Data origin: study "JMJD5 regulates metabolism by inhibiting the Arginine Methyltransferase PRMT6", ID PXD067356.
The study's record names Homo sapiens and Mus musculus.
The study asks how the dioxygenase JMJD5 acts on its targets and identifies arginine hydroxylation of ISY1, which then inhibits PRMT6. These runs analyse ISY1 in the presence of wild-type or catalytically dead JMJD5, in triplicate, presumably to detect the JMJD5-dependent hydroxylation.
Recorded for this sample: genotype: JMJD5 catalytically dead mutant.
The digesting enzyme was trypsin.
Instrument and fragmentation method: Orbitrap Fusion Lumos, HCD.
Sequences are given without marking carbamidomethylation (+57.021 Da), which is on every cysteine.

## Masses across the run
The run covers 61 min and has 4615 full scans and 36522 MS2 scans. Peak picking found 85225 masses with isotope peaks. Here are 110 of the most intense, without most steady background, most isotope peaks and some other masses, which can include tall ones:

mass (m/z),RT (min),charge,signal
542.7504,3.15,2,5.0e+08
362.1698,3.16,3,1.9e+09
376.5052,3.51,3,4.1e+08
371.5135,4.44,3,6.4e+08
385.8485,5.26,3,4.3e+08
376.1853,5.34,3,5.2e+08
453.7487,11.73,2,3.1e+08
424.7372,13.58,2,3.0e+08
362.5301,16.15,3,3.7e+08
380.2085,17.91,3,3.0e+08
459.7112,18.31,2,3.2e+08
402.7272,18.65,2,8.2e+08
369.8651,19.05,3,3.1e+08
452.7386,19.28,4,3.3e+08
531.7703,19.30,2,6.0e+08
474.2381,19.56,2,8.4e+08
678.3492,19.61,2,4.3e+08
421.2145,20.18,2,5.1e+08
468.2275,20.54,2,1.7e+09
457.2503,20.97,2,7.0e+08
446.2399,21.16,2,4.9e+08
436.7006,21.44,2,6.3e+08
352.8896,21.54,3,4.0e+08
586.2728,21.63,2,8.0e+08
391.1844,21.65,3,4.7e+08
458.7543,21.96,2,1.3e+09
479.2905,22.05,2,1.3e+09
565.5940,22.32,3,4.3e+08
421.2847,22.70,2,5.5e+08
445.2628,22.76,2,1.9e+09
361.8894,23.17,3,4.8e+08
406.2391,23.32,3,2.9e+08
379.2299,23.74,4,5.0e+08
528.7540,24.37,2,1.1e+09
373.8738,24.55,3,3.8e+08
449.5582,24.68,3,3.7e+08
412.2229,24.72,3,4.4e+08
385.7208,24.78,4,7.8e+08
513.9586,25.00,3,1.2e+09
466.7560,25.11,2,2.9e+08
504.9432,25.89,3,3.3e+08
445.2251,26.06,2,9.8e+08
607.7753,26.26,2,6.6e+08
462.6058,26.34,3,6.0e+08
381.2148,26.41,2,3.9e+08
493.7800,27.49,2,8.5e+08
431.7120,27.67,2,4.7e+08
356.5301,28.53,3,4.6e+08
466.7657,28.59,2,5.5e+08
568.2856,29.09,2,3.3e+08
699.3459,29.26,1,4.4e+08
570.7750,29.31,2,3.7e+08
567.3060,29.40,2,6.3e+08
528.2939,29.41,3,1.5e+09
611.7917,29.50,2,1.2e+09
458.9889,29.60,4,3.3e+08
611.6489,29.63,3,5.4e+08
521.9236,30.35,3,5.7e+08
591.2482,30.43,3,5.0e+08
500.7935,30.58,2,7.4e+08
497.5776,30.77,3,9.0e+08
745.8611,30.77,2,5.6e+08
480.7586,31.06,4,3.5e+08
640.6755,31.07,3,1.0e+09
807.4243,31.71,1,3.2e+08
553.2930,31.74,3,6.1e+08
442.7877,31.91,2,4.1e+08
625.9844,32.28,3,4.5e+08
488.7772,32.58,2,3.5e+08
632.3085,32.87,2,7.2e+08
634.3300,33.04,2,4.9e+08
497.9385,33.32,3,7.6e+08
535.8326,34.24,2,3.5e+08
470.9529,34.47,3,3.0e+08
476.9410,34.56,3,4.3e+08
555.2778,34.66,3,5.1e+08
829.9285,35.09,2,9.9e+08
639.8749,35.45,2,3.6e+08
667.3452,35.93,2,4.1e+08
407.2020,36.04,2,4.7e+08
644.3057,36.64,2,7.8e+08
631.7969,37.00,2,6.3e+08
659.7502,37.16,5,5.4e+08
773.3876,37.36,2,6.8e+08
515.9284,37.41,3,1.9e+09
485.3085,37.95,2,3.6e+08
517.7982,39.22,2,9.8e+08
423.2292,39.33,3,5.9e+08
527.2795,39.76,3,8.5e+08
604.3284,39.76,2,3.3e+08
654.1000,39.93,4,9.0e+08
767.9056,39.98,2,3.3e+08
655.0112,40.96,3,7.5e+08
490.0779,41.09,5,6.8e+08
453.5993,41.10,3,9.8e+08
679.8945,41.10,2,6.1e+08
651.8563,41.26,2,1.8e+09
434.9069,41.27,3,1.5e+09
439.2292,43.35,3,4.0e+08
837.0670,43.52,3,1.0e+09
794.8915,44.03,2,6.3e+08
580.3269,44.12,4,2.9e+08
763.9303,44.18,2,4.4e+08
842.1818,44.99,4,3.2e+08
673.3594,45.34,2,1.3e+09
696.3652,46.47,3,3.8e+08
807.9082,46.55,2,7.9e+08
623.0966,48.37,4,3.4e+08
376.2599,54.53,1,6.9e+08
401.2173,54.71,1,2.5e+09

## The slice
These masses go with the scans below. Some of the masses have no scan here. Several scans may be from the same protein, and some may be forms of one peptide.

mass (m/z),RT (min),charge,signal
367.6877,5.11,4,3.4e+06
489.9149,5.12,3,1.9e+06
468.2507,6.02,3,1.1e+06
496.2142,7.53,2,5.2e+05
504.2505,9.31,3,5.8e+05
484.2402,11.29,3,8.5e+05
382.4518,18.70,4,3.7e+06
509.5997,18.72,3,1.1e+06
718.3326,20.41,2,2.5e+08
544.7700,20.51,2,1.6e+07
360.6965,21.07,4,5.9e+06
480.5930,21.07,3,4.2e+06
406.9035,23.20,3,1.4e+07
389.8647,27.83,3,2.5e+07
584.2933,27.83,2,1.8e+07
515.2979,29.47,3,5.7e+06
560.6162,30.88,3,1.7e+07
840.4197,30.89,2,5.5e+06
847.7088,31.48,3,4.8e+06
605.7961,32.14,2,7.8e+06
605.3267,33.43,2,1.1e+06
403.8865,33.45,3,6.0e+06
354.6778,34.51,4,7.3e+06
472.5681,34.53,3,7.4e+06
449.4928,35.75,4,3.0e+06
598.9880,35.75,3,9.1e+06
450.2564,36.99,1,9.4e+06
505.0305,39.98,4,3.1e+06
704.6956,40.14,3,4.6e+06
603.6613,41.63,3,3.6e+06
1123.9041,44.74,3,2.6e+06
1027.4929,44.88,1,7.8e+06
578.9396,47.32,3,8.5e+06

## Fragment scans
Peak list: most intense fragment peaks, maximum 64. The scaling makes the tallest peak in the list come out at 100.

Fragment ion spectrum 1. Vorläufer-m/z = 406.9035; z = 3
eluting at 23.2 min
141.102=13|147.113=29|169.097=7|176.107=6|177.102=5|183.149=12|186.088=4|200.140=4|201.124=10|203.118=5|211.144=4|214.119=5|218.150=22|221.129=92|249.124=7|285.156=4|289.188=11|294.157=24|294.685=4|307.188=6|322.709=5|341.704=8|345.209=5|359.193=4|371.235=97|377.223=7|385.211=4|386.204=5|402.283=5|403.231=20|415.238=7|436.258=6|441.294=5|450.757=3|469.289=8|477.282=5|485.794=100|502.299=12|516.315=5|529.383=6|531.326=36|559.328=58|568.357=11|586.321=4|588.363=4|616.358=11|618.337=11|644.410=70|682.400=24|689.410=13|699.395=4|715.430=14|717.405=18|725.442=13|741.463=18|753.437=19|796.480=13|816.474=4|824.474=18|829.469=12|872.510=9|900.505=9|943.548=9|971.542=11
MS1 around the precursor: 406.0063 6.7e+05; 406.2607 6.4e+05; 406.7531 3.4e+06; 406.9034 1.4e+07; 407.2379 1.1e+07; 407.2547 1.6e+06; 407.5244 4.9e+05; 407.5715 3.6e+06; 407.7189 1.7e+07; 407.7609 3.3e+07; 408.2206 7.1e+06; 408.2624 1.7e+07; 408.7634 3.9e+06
Peak labels: 147.113 = y1; 186.088 = internal NA; 200.140 = y2-H2O; 201.124 = y2-NH3; 214.119 = internal VN; 218.150 = y2; 221.129 = a2; 249.124 = b2; 285.156 = internal VNA; 289.188 = y3; 386.204 = y4-NH3; 403.231 = y4; 436.258 = y9++; 477.282 = y10-NH3++; 485.794 = y10++; 502.299 = y5; 559.328 = y11++; 618.337 = b6; 689.410 = a7; 699.395 = b7-H2O; 717.405 = b7; 816.474 = b8
Assignment: TFVRGGVVNAAK 99%
From: U2 snRNP-associated SURP motif-containing protein (U2SURP, O15042)

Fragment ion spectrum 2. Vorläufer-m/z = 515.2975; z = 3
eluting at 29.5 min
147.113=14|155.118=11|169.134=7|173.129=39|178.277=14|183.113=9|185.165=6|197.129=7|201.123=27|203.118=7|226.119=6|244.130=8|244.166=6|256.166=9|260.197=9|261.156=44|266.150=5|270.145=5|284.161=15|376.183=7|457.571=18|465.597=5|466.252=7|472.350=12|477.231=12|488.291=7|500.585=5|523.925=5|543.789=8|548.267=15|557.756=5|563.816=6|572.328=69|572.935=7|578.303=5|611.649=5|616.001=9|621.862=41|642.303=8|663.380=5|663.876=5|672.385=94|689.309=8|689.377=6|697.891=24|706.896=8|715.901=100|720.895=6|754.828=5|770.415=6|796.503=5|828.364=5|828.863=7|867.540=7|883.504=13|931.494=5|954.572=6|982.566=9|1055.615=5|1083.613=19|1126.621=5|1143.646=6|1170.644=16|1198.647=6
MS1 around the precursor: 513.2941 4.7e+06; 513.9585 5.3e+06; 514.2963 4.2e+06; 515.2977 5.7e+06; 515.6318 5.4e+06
Peak labels: 147.113 = y1; 173.129 = a2; 183.113 = b2-H2O; 201.123 = b2; 244.130 = y2-NH3; 261.156 = y2; 284.161 = b3-H2O; 376.183 = y3; 466.252 = y8++; 477.231 = y4; 548.267 = y5; 563.816 = y10-NH3++; 572.328 = y10++; 621.862 = y11++; 663.380 = y12-H2O++; 663.876 = y12-NH3++; 672.385 = y12++; 706.896 = y13-H2O++; 715.901 = y13++; 931.494 = y8; 1126.621 = y10-NH3; 1143.646 = y10
Assignment: LSTVLVRQVATDNK 99%
From: Rho guanine nucleotide exchange factor 12 (ARHGEF12, Q9NZN5)

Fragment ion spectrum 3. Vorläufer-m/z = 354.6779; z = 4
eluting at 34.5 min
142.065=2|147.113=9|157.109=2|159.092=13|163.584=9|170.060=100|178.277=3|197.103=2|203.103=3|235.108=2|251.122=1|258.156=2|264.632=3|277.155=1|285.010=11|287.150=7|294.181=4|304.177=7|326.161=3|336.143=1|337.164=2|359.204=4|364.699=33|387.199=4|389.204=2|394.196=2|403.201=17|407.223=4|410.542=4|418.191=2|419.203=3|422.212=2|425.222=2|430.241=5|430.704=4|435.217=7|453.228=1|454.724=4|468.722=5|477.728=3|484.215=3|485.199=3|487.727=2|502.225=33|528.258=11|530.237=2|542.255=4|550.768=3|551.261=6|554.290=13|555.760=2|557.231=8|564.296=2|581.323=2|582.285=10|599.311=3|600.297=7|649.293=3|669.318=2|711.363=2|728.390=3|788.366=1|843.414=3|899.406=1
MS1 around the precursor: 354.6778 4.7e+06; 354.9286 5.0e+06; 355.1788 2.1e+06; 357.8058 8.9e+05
Peak labels: 147.113 = y1; 159.092 = Imm-W; 163.584 = b2-NH3++; 277.155 = y2-NH3; 294.181 = y2; 326.161 = b2-NH3; 336.143 = b5-NH3++; 364.699 = y5++; 387.199 = internal RTE; 410.542 = y9+++; 418.191 = b6++; 419.203 = internal DFR; 422.212 = y6++; 425.222 = y3; 435.217 = internal FRM; 477.728 = y7-H2O++; 487.727 = b7-NH3++; 502.225 = internal RTED; 528.258 = y8-H2O++; 564.296 = y4-NH3; 581.323 = y4; 582.285 = internal FRMF; 711.363 = y5-NH3; 728.390 = y5; 843.414 = y6
Assignment: WRTEDFRMFK 99%
From: U2 snRNP-associated SURP motif-containing protein (U2SURP, O15042)

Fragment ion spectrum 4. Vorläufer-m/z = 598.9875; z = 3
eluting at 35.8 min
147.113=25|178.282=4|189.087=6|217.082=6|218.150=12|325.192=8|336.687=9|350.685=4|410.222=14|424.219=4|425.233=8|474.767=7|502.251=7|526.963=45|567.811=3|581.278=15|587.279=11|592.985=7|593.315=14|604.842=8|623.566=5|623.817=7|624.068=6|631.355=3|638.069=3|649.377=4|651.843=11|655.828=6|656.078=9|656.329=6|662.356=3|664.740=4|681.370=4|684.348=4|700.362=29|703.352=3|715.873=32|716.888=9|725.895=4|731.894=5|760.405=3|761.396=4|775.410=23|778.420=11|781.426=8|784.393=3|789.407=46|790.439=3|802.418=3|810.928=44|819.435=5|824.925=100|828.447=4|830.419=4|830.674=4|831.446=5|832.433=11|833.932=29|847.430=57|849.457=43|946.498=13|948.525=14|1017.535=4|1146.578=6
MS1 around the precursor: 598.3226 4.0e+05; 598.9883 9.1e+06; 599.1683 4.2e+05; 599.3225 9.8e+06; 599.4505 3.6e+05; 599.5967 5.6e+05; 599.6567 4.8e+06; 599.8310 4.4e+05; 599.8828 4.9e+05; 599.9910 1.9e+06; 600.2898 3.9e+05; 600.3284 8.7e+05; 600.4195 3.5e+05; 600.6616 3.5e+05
Peak labels: 147.113 = y1; 189.087 = a2; 217.082 = b2; 218.150 = y2; 325.192 = y5++; 350.685 = b6++; 424.219 = b7++; 425.233 = y7++; 474.767 = y8++; 526.963 = y13+++; 587.279 = b5; 592.985 = prec-H2O+++; 593.315 = prec-NH3+++; 604.842 = y10++; 649.377 = y5; 651.843 = b11++; 662.356 = y11++; 700.362 = b6; 715.873 = b12++; 731.894 = y12-NH3++; 760.405 = y6-H2O; 761.396 = y6-NH3; 778.420 = y6; 781.426 = y13-NH3++; 789.407 = b13++; 819.435 = a7; 824.925 = b14++; 831.446 = y7-H2O; 832.433 = y7-NH3; 847.430 = b7; 849.457 = y7; 946.498 = b8; 948.525 = y8; 1017.535 = b9; 1146.578 = b10
Assignment: SEVRDLFVAERQFAK 99%
From: Rho guanine nucleotide exchange factor 12 (ARHGEF12, Q9NZN5)

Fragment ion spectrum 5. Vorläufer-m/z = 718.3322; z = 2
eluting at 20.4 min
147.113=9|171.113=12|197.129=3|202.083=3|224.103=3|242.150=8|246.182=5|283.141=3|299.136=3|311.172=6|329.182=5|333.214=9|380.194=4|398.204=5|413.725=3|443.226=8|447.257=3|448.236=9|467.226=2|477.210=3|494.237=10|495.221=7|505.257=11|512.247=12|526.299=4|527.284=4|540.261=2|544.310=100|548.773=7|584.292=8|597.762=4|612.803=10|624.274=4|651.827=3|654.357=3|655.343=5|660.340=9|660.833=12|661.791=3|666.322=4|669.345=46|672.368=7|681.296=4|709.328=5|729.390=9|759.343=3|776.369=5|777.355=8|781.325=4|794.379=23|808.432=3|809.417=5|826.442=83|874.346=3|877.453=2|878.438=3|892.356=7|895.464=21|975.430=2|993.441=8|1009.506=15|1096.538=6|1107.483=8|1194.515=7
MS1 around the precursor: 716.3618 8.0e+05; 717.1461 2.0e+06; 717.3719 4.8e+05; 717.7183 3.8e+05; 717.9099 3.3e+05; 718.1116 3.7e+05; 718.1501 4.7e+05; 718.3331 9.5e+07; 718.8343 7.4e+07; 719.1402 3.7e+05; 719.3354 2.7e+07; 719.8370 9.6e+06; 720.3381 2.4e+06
Peak labels: no assignments
Assignment: no reliable match

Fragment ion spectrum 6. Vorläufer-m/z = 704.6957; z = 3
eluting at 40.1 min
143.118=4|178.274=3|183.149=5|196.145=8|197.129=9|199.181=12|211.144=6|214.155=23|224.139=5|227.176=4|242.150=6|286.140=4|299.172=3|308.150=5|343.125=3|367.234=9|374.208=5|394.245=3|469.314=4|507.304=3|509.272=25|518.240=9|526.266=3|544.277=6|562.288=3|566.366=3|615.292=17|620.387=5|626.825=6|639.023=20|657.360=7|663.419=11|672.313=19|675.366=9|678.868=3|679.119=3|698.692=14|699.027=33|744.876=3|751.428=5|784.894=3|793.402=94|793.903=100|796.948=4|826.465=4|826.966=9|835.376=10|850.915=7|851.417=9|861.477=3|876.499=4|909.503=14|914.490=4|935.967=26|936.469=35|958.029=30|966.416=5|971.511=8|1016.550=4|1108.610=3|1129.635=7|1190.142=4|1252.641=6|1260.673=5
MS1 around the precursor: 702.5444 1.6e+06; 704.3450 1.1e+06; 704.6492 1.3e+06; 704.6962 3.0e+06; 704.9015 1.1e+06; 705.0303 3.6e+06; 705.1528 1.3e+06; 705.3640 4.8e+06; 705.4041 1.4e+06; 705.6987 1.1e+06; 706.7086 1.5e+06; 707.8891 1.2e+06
Peak labels: 214.155 = a2; 224.139 = b2-H2O; 242.150 = b2; 286.140 = internal GID; 299.172 = b3; 308.150 = y6++; 394.245 = b4-H2O; 507.304 = internal PPRGV; 509.272 = b5-H2O; 518.240 = y5; 615.292 = y6; 620.387 = internal PPRGVL; 672.313 = y7; 698.692 = prec-H2O+++; 699.027 = prec-NH3+++; 744.876 = y14++; 784.894 = y15-NH3++; 793.402 = y15++; 793.903 = y15++ iso1; 835.376 = y8; 850.915 = y16++; 851.417 = y16++ iso1; 935.967 = y18++; 936.469 = y18++ iso1; 966.416 = y9; 1016.550 = b10-NH3; 1129.635 = b11-NH3; 1260.673 = b12-NH3
Assignment: QIGIDPPRGVLMYGPPGCGK 99%
From: 26S proteasome regulatory subunit 6B (PSMC4, P43686)

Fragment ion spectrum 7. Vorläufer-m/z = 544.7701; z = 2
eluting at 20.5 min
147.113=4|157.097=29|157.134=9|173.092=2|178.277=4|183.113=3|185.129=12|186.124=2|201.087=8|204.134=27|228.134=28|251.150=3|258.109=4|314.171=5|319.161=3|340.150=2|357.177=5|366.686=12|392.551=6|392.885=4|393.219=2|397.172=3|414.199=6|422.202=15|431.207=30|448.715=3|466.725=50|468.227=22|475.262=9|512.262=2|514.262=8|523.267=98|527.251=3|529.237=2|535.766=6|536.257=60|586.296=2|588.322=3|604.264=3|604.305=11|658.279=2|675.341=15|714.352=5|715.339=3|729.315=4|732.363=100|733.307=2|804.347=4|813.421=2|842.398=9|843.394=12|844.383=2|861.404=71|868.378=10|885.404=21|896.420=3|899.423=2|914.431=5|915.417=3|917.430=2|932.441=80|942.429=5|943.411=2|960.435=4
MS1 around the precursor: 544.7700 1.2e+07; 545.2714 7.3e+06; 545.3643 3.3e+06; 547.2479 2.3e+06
Peak labels: 147.113 = y1; 157.097 = b1; 173.092 = internal AE-CO; 186.124 = y2-H2O; 201.087 = internal AE; 204.134 = y2; 228.134 = b2; 258.109 = internal AEG; 319.161 = y3; 357.177 = b3; 366.686 = y7++; 414.199 = b4; 422.202 = y8-H2O++; 431.207 = y8++; 466.725 = y9++; 475.262 = y4; 535.766 = prec-H2O++; 536.257 = prec-NH3++; 586.296 = y5-H2O; 604.305 = y5; 675.341 = y6; 714.352 = y7-H2O; 715.339 = y7-NH3; 732.363 = y7; 843.394 = y8-H2O; 844.383 = y8-NH3; 861.404 = y8; 868.378 = b8-NH3; 885.404 = b8; 914.431 = y9-H2O; 915.417 = y9-NH3; 932.441 = y9; 942.429 = b9
Assignment: (+43.01)-LAEGAERDGK 85%
From: Coatomer subunit beta' (COPB2, P35606)

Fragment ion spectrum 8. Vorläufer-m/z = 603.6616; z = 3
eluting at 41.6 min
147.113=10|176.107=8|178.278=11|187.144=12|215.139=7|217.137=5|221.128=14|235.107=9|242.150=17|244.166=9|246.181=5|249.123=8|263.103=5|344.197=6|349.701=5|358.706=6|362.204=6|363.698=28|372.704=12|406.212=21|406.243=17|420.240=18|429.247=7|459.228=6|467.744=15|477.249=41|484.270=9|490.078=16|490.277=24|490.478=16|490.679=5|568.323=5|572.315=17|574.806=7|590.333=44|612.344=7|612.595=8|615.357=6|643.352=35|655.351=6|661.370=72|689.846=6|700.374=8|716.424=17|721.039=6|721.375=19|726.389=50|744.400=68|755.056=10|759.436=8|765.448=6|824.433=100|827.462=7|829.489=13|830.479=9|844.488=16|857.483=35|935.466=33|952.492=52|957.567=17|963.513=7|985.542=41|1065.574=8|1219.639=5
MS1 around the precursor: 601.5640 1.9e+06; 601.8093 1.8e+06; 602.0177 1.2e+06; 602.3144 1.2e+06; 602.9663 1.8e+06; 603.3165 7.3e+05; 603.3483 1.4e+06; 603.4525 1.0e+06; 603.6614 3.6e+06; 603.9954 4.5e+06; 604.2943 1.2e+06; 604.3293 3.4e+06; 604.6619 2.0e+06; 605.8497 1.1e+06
Peak labels: 147.113 = y1; 187.144 = internal TL-CO; 215.139 = internal TL; 235.107 = internal YA; 242.150 = internal LQ; 246.181 = y2; 363.698 = b8-H2O++; 372.704 = b8++; 406.212 = y3; 420.240 = b9-H2O++; 429.247 = b9++; 459.228 = b5; 477.249 = y4; 484.270 = b10-H2O++; 572.315 = b6; 574.806 = b11++; 590.333 = y5; 615.357 = a7; 643.352 = b7; 661.370 = y6; 744.400 = b8; 824.433 = y7; 829.489 = a9; 857.483 = b9; 935.466 = y8-NH3; 952.492 = y8; 985.542 = b10; 1065.574 = y9; 1219.639 = b12
Assignment: GRSGTLATLQYALACVK 98%
From: Period circadian protein homolog 1 (PER1, O15534)

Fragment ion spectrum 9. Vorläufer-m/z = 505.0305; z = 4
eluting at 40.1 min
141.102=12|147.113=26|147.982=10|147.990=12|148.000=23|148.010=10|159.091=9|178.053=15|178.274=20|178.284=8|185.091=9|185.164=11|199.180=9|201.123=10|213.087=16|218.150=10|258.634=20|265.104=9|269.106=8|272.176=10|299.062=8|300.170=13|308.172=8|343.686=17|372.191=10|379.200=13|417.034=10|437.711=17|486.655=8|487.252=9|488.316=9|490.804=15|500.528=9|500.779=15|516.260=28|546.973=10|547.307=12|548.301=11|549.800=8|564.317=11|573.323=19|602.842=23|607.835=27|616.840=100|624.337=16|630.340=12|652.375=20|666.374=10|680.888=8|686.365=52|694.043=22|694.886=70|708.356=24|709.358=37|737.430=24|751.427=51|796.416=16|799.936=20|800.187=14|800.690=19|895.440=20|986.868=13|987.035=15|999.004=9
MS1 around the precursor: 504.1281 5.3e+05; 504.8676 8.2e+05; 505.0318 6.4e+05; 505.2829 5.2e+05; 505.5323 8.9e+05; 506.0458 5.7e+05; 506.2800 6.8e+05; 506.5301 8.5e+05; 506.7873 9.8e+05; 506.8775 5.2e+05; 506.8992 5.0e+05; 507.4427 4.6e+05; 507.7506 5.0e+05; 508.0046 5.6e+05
Peak labels: 147.113 = y1; 201.123 = internal LS; 258.634 = y4++; 269.106 = internal HM; 308.172 = internal GLH; 343.686 = y6++; 379.200 = y3; 500.528 = prec-H2O++++; 500.779 = prec-NH3++++; 516.260 = y4; 546.973 = b15+++; 547.307 = b15+++ iso1; 564.317 = b10-H2O++; 573.323 = b10++; 607.835 = b11-H2O++; 616.840 = b11++; 624.337 = b17+++; 666.374 = b12++; 686.365 = y6; 694.886 = b13++; 751.427 = b14++
Assignment: VRSVFERALSSVGLHMTK 90%
From: Spliceosome associated factor 3, U4/U6 recycling protein (SART3, Q15020)

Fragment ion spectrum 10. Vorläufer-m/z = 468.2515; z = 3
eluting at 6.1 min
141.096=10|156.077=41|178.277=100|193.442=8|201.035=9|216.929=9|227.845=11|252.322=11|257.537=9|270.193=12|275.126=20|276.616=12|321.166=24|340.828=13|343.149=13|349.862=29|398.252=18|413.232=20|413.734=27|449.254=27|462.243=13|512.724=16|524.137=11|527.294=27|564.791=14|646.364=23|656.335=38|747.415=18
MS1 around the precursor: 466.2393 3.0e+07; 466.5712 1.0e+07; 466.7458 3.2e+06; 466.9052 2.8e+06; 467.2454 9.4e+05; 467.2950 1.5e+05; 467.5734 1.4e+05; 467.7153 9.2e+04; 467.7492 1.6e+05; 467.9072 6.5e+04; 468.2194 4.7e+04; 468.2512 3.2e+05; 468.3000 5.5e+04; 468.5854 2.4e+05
Peak labels: 270.193 = b2; 398.252 = b3; 462.243 = prec-H2O+++; 527.294 = b4; 564.791 = b9++; 646.364 = y5; 656.335 = b5; 747.415 = y6
Assignment: RLQEETSQRQK 99%
From: Pleckstrin homology-like domain family B member 2 (PHLDB2, Q86SQ0)

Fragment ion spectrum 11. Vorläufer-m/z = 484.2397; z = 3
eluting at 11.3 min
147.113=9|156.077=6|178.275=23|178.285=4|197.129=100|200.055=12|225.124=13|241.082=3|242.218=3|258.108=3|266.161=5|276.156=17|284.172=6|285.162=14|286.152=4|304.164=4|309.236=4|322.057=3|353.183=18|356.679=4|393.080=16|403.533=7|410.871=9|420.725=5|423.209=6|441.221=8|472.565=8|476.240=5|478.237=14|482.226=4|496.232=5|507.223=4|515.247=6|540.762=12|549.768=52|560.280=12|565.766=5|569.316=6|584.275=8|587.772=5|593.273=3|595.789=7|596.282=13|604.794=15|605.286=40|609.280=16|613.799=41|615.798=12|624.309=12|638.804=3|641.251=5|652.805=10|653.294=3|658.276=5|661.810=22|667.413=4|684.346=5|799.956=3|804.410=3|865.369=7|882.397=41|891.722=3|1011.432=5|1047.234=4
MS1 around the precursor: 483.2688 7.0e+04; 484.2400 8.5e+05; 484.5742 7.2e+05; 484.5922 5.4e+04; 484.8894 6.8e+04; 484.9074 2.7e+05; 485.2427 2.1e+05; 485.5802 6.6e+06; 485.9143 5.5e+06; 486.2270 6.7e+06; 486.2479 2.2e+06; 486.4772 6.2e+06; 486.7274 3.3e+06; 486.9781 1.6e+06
Peak labels: 147.113 = y1; 197.129 = a2; 225.124 = b2; 258.108 = internal QE; 266.161 = y2-H2O; 276.156 = y4-H2O++; 284.172 = y2; 285.162 = y4++; 286.152 = internal ER; 353.183 = b3; 420.725 = y6++; 423.209 = internal ERH; 476.240 = y7-H2O++; 478.237 = prec-H2O+++; 482.226 = b4; 540.762 = y8-H2O++; 549.768 = y8++; 569.316 = y4; 584.275 = b9++; 604.794 = y9-H2O++; 605.286 = y9-NH3++; 613.799 = y9++; 652.805 = b10++; 684.346 = y5; 865.369 = b7-NH3; 882.397 = b7; 1011.432 = b8
Assignment: (-17.03)-QIQEERDERHK 99%
From: U2 snRNP-associated SURP motif-containing protein (U2SURP, O15042)

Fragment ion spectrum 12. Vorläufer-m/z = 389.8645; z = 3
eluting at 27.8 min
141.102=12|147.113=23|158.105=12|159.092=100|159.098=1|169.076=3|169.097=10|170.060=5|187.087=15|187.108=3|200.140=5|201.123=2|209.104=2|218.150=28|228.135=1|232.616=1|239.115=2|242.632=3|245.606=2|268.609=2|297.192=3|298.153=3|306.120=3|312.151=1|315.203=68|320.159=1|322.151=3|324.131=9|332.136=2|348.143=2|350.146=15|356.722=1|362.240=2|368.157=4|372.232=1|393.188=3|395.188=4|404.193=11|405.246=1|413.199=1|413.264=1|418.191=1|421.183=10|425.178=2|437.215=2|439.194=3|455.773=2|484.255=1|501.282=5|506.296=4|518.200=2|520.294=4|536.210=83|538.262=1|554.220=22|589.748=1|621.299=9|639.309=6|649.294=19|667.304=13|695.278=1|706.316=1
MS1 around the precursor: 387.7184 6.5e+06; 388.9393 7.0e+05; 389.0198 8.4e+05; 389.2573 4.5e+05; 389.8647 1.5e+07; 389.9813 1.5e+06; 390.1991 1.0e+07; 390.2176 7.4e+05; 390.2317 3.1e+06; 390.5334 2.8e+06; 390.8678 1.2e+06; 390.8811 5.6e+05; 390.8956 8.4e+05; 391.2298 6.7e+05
Peak labels: 141.102 = internal PA-CO; 147.113 = y1; 158.105 = y3++; 159.092 = Imm-W; 169.097 = internal PA; 200.140 = y2-H2O; 201.123 = y2-NH3; 209.104 = internal HA; 218.150 = y2; 239.115 = internal TH; 242.632 = y4-NH3++; 268.609 = b5-H2O++; 297.192 = y3-H2O; 315.203 = y3; 324.131 = internal HAD; 350.146 = b3-H2O; 368.157 = b3; 418.191 = b7-H2O++; 421.183 = b4-H2O; 425.178 = internal THAD; 437.215 = internal HADL; 439.194 = b4; 484.255 = y4-NH3; 501.282 = y4; 536.210 = b5-H2O; 554.220 = b5; 639.309 = a6; 649.294 = b6-H2O; 667.304 = b6
Assignment: ETHADLWPAK 99%
From: Coatomer subunit beta' (COPB2, P35606)

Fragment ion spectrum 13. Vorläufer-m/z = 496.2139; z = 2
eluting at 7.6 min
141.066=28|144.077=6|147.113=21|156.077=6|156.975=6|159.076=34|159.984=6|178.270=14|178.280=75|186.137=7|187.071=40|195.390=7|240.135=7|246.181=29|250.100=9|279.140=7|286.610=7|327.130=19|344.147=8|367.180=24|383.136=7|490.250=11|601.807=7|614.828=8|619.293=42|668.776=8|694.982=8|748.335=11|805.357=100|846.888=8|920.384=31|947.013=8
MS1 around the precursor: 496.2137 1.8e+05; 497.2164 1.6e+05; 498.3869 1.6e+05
Peak labels: 147.113 = y1; 159.076 = a2; 187.071 = b2; 246.181 = y2; 344.147 = internal DEV; 490.250 = y4; 619.293 = y5; 748.335 = y6; 805.357 = y7; 920.384 = y8
Assignment: ADGEEDEVK 99%
From: Spliceosome associated factor 3, U4/U6 recycling protein (SART3, Q15020)

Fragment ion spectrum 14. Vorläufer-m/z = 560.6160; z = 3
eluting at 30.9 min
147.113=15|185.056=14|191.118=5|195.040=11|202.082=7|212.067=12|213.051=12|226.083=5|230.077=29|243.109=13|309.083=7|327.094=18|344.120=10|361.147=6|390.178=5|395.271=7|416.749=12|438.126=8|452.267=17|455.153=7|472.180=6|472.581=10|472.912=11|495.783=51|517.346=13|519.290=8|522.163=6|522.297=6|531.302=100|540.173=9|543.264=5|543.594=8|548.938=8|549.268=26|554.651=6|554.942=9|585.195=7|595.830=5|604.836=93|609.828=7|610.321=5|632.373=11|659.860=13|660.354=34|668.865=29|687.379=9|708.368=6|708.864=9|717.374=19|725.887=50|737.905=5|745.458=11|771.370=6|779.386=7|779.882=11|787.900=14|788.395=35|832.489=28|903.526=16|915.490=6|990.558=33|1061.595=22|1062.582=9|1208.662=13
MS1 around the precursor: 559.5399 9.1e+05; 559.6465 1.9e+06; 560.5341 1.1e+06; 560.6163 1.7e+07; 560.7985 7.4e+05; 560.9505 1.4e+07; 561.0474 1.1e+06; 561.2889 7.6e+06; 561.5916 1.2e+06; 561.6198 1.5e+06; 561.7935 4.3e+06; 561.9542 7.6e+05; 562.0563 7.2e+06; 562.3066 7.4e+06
Peak labels: 147.113 = y1; 202.082 = a2; 212.067 = b2-H2O; 213.051 = b2-NH3; 230.077 = b2; 243.109 = internal NQ; 327.094 = b3-NH3; 344.120 = b3; 390.178 = internal NQF; 416.749 = y7++; 452.267 = y8++; 455.153 = b4-NH3; 472.180 = b4; 495.783 = y9++; 517.346 = y4; 522.297 = y10-H2O++; 531.302 = y10++; 554.942 = prec-NH3+++; 595.830 = y11-H2O++; 604.836 = y11++; 632.373 = y5; 659.860 = y12-H2O++; 660.354 = y12-NH3++; 668.865 = y12++; 717.374 = y13-NH3++; 725.887 = y13++; 745.458 = y6; 832.489 = y7; 903.526 = y8; 990.558 = y9; 1061.595 = y10; 1208.662 = y11
Assignment: DNNQFASASLDRTIK 99%
From: Coatomer subunit beta' (COPB2, P35606)

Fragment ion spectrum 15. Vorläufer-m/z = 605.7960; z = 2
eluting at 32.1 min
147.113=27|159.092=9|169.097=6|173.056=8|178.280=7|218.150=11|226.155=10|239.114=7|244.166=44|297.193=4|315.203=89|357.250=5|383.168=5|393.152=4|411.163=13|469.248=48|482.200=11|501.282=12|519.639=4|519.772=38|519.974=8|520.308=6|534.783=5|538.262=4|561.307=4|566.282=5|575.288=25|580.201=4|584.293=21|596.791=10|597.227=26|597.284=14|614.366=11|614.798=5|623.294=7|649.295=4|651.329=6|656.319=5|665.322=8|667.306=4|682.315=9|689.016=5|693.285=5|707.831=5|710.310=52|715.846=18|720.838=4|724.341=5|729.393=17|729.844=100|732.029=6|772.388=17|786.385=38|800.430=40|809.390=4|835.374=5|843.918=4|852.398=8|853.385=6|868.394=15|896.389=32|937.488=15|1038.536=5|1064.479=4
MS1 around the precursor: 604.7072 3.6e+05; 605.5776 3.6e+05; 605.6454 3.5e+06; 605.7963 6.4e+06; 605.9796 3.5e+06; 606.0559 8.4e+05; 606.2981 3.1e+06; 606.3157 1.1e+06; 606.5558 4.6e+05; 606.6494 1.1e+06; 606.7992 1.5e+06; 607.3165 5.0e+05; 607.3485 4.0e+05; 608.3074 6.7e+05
Relative to scan 12, the neutral mass is about 43.01 Da heavier. Recurring here: that scan's y1, y2, y3 and y4. Moved by the same mass: that scan's b3 to 411.163, b4 to 482.200, b5 to 597.227, b6 to 710.310.
Peak labels: 147.113 = y1; 159.092 = Imm-W; 169.097 = internal PA; 173.056 = b1; 218.150 = y2; 239.114 = internal TH; 297.193 = y3-H2O; 315.203 = y3; 383.168 = a3; 393.152 = b3-H2O; 411.163 = b3; 469.248 = y8++; 482.200 = b4; 501.282 = y4; 519.772 = y9++; 596.791 = prec-H2O++; 597.227 = b5; 597.284 = prec-NH3++; 614.366 = y5; 682.315 = a6; 710.310 = b6; 729.393 = y6; 800.430 = y7; 868.394 = a7; 896.389 = b7; 937.488 = y8; 1038.536 = y9; 1064.479 = b9
Assignment: (+43.01)-ETHADLWPAK 85%
From: Coatomer subunit beta' (COPB2, P35606)

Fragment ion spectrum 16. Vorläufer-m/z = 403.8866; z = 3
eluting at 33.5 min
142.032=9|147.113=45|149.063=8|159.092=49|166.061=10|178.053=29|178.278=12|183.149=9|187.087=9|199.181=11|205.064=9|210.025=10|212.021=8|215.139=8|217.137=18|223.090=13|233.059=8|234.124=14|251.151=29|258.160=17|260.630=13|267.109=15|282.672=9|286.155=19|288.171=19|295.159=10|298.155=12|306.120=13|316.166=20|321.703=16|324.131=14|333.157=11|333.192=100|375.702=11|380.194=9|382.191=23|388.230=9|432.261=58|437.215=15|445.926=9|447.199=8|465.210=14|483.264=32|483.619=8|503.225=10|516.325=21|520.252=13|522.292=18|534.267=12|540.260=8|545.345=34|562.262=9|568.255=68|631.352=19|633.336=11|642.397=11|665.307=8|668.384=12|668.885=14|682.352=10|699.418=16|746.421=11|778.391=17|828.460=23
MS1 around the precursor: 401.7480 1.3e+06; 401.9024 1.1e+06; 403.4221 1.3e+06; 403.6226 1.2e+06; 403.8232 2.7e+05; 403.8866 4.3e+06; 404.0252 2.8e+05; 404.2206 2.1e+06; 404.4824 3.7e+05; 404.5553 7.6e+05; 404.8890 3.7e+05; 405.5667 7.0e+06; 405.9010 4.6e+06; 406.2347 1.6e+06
Peak labels: 147.113 = y1; 159.092 = Imm-W; 217.137 = a2; 251.151 = internal IH; 258.160 = internal VW-CO; 267.109 = internal HE; 286.155 = internal VW; 306.120 = internal HEG-H2O; 316.166 = y2-NH3; 321.703 = y5++; 324.131 = internal HEG; 333.157 = b6++; 333.192 = y2; 380.194 = internal IHE; 382.191 = b3; 432.261 = y3; 437.215 = internal IHEG; 483.264 = y8++; 540.260 = a5; 545.345 = y4; 568.255 = b5; 642.397 = y5; 665.307 = b6; 699.418 = y6; 778.391 = b7; 828.460 = y7
Assignment: MIHEGPLVWK 99%
From: Rho guanine nucleotide exchange factor 12 (ARHGEF12, Q9NZN5)

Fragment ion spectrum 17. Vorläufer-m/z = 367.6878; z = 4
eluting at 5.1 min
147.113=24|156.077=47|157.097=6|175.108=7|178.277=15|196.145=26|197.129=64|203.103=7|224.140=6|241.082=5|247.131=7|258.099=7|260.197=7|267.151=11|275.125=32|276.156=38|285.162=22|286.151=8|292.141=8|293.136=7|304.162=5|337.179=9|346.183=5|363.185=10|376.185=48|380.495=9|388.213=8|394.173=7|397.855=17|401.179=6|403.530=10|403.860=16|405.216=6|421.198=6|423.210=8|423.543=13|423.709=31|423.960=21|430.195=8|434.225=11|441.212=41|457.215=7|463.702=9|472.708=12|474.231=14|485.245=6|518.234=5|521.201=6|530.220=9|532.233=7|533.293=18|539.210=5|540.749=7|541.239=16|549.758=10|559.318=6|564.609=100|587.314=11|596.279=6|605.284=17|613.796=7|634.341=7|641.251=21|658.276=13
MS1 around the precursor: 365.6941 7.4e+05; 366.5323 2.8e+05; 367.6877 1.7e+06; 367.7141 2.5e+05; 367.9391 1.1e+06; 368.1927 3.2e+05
Compared with scan 11, this peptide measures about 17.02 Da heavier. Recurring here: that scan's y1, y4++ and y9++.
Peak labels: 147.113 = y1; 224.140 = b2-H2O; 276.156 = y4-H2O++; 285.162 = y4++; 363.185 = prec-H2O++++; 441.212 = b10+++; 485.245 = y7++; 605.284 = y9-NH3++; 613.796 = y9++
Assignment: QIQEERDERHK 95%
From: U2 snRNP-associated SURP motif-containing protein (U2SURP, O15042)

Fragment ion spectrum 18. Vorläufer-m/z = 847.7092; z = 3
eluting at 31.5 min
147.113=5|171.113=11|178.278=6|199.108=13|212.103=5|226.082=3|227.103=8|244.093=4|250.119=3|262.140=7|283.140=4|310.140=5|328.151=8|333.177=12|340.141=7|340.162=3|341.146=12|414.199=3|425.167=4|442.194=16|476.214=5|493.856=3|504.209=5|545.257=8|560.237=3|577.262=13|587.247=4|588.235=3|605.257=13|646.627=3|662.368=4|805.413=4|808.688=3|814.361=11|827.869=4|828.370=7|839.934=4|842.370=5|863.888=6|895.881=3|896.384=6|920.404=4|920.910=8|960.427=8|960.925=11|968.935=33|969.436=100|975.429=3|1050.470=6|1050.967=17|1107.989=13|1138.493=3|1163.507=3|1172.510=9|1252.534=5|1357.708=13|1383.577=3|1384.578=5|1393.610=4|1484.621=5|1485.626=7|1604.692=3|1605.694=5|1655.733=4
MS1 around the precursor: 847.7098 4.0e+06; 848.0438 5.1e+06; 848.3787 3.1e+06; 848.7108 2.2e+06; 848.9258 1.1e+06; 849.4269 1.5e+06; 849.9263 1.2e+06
Peak labels: 147.113 = y1; 171.113 = a2; 199.108 = b2; 262.140 = y2; 283.140 = internal PNA; 310.140 = b3-H2O; 328.151 = b3; 333.177 = y3; 340.162 = internal PNAG; 341.146 = internal PEN; 414.199 = a4; 425.167 = b4-NH3; 442.194 = b4; 504.209 = internal PENY; 545.257 = y5; 577.262 = a5; 587.247 = b5-H2O; 588.235 = b5-NH3; 605.257 = b5; 827.869 = y14++; 828.370 = y14++ iso1; 920.404 = y16++; 920.910 = y16++ iso1; 960.427 = y17-NH3++; 960.925 = y17-NH3++ iso1; 968.935 = y17++; 975.429 = y8; 1050.470 = y18++; 1138.493 = y9; 1163.507 = y20-NH3++; 1252.534 = y10; 1383.577 = y11; 1384.578 = y11 iso1; 1484.621 = y12; 1485.626 = y12 iso1
Assignment: TPENYPNAGLTMNYCRNPDADK 99%
From: Plasminogen (PLG, P00747)

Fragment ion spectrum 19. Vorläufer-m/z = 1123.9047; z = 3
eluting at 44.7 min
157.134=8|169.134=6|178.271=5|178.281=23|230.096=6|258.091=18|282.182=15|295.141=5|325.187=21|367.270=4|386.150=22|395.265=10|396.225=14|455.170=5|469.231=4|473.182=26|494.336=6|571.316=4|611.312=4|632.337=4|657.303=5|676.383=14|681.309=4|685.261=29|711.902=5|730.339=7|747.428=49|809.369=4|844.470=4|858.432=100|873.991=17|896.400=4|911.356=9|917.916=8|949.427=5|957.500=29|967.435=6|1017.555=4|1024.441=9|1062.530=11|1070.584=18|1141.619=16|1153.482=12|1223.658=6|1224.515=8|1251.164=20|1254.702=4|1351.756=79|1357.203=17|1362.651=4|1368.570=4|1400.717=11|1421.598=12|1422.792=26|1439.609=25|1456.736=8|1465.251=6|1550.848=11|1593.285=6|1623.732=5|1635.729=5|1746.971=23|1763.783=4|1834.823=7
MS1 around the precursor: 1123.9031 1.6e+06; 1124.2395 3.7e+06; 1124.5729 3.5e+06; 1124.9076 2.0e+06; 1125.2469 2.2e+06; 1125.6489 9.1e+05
Peak labels: 157.134 = a2; 230.096 = internal PC-CO; 258.091 = internal PC; 282.182 = b3; 325.187 = internal PVQ; 386.150 = internal PCQ; 395.265 = internal PLAL; 396.225 = internal APVQ; 469.231 = internal PELE; 473.182 = internal PCQS; 494.336 = internal PLALV; 571.316 = y10++; 632.337 = y5; 657.303 = b6; 676.383 = y12++; 681.309 = internal PDPELE; 685.261 = internal PCQSPD; 711.902 = y13++; 858.432 = y7; 873.991 = y16++; 957.500 = y8; 1062.530 = y30+++; 1070.584 = y9; 1141.619 = y10; 1251.164 = y24++; 1254.702 = y11; 1351.756 = y12; 1357.203 = y26++; 1400.717 = y27++; 1422.792 = y13; 1550.848 = y14; 1593.285 = y30++; 1623.732 = b16; 1746.971 = y16
Assignment: ALPCQSPDPELEAGSAPVQAPLALVPEEAERK 90%
From: Period circadian protein homolog 1 (PER1, O15534)

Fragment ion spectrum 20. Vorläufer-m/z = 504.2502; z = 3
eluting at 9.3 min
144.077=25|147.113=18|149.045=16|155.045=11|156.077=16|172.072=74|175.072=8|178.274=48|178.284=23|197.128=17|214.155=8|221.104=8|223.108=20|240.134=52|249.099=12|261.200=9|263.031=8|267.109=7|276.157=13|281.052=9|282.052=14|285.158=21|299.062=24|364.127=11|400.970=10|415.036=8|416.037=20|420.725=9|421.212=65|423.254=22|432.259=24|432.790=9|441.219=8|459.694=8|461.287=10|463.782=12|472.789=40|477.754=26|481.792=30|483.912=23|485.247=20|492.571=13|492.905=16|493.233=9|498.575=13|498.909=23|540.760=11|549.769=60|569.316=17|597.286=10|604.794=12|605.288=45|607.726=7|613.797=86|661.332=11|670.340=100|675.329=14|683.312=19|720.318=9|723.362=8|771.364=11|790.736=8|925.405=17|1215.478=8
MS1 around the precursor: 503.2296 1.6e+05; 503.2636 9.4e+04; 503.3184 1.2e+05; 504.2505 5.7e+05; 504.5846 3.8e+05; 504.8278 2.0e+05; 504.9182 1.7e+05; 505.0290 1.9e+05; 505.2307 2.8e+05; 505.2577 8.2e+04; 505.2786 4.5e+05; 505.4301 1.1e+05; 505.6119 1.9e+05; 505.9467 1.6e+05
Relative to scan 17, the neutral mass is about 43.01 Da heavier. Shared peaks include that scan's y1, y7++ and y9++.
Peak labels: 144.077 = a1; 147.113 = y1; 172.072 = b1; 276.157 = y4-H2O++; 285.158 = b2; 420.725 = y6++; 485.247 = y7++; 498.575 = prec-NH3+++; 540.760 = y8-H2O++; 549.769 = y8++; 569.316 = y4; 604.794 = y9-H2O++; 605.288 = b9-H2O++; 613.797 = y9++; 661.332 = y10-H2O++; 670.340 = y10++; 925.405 = b7-NH3
Assignment: (+43.01)-QIQEERDERHK 90%
From: U2 snRNP-associated SURP motif-containing protein (U2SURP, O15042)

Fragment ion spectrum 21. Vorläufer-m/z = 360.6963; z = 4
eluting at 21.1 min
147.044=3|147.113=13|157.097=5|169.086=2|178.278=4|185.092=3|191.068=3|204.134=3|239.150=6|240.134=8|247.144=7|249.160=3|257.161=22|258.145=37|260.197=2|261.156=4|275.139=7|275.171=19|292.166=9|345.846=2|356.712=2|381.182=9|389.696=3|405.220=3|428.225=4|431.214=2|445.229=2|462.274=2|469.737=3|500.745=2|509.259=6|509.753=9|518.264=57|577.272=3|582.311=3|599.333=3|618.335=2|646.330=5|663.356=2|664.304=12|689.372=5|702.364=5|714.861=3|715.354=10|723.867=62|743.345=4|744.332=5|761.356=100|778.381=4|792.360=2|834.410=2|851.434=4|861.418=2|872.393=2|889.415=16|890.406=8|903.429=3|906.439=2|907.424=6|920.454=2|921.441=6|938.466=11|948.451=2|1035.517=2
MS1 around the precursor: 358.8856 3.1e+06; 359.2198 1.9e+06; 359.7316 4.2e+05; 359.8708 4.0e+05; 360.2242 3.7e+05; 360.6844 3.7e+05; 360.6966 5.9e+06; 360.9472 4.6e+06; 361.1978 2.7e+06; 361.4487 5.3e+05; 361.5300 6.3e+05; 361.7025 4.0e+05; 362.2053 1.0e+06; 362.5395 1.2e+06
Peak labels: 147.113 = y1; 249.160 = a2; 257.161 = y2-H2O; 258.145 = y2-NH3; 275.171 = y2; 345.846 = y9+++; 428.225 = internal PSSR; 469.737 = y8++; 509.259 = y9-H2O++; 509.753 = y9-NH3++; 518.264 = y9++; 582.311 = y10++; 646.330 = internal PSSRFA; 834.410 = y7-NH3; 851.434 = y7; 920.454 = y8-H2O; 921.441 = y8-NH3; 938.466 = y8; 1035.517 = y9
Assignment: IYKPSSRFADQK 99%
From: U2 snRNP-associated SURP motif-containing protein (U2SURP, O15042)

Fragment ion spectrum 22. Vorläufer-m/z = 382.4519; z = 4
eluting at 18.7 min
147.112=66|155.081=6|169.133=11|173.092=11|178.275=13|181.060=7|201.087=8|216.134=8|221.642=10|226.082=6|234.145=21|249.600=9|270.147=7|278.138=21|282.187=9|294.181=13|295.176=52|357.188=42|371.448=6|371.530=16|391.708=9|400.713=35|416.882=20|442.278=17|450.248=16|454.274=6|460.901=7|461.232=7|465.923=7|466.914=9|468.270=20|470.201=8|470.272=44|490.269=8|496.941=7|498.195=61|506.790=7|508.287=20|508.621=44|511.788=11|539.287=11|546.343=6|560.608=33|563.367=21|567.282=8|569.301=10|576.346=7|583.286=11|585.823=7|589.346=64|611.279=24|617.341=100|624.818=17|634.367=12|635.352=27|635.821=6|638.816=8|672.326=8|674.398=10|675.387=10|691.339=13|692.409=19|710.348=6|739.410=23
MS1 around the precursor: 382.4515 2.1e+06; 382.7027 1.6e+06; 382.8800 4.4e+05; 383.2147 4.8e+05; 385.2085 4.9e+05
Peak labels: 147.112 = y1; 216.134 = y2-H2O; 226.082 = b2-H2O; 234.145 = y2; 249.600 = b4-NH3++; 391.708 = y6-H2O++; 400.713 = y6++; 450.248 = y7++; 460.901 = b11+++; 461.232 = b11+++ iso1; 466.914 = y11+++; 490.269 = b8-NH3++; 498.195 = b4-NH3; 506.790 = y8++; 567.282 = internal LRCH; 611.279 = b5-NH3; 638.816 = b10-NH3++; 710.348 = b6-NH3
Assignment: QDDRLVLRCHSK 99%
From: Rho guanine nucleotide exchange factor 12 (ARHGEF12, Q9NZN5)

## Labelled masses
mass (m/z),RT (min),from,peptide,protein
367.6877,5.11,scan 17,QIQEERDERHK,U2SURP
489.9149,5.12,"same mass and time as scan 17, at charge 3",QIQEERDERHK,U2SURP
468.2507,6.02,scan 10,RLQEETSQRQK,PHLDB2
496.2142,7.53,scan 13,ADGEEDEVK,SART3
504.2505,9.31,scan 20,(+43.01)-QIQEERDERHK,U2SURP
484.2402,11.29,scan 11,(-17.03)-QIQEERDERHK,U2SURP
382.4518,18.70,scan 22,QDDRLVLRCHSK,ARHGEF12
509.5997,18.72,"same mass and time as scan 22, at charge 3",QDDRLVLRCHSK,ARHGEF12
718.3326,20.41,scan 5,no label,-
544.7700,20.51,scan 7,(+43.01)-LAEGAERDGK,COPB2
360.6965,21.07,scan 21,IYKPSSRFADQK,U2SURP
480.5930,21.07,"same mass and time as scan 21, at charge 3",IYKPSSRFADQK,U2SURP
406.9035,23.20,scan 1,TFVRGGVVNAAK,U2SURP
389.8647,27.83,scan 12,ETHADLWPAK,COPB2
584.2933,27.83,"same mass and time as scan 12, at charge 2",ETHADLWPAK,COPB2
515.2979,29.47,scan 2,LSTVLVRQVATDNK,ARHGEF12
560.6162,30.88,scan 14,DNNQFASASLDRTIK,COPB2
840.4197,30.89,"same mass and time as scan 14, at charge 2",DNNQFASASLDRTIK,COPB2
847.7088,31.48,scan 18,TPENYPNAGLTMNYCRNPDADK,PLG
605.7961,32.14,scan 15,(+43.01)-ETHADLWPAK,COPB2
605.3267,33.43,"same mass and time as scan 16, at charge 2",MIHEGPLVWK,ARHGEF12
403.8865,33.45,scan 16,MIHEGPLVWK,ARHGEF12
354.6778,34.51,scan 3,WRTEDFRMFK,U2SURP
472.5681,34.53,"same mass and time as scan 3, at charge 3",WRTEDFRMFK,U2SURP
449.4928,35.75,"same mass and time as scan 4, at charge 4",SEVRDLFVAERQFAK,ARHGEF12
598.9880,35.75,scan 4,SEVRDLFVAERQFAK,ARHGEF12
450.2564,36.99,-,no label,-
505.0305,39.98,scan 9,VRSVFERALSSVGLHMTK,SART3
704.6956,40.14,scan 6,QIGIDPPRGVLMYGPPGCGK,PSMC4
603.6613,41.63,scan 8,GRSGTLATLQYALACVK,PER1
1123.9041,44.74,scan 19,ALPCQSPDPELEAGSAPVQAPLALVPEEAERK,PER1
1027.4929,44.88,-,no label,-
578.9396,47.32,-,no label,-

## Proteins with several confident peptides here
- Scans 1, 3, 11, 17, 20 and 21: 4 peptides of U2 snRNP-associated SURP motif-containing protein (U2SURP, O15042). These scans cover residues 134-145, 157-168, 213-223 and 489-498 of its 1029 residues.
- Scans 2, 4, 16 and 22: 4 peptides of Rho guanine nucleotide exchange factor 12 (ARHGEF12, Q9NZN5). These scans cover residues 1020-1029, 1053-1064, 1082-1095 and 1203-1217 of its 1544 residues.
- Scans 7, 12, 14 and 15: 3 peptides of Coatomer subunit beta' (COPB2, P35606). These scans cover residues 154-168, 715-724 and 813-822 of its 906 residues.
- Scans 8 and 19: 2 peptides of Period circadian protein homolog 1 (PER1, O15534). These scans cover residues 157-173 and 587-618 of its 1290 residues.
- Scans 9 and 13: 2 peptides of Spliceosome associated factor 3, U4/U6 recycling protein (SART3, Q15020). These scans cover residues 22-30 and 206-223 of its 963 residues.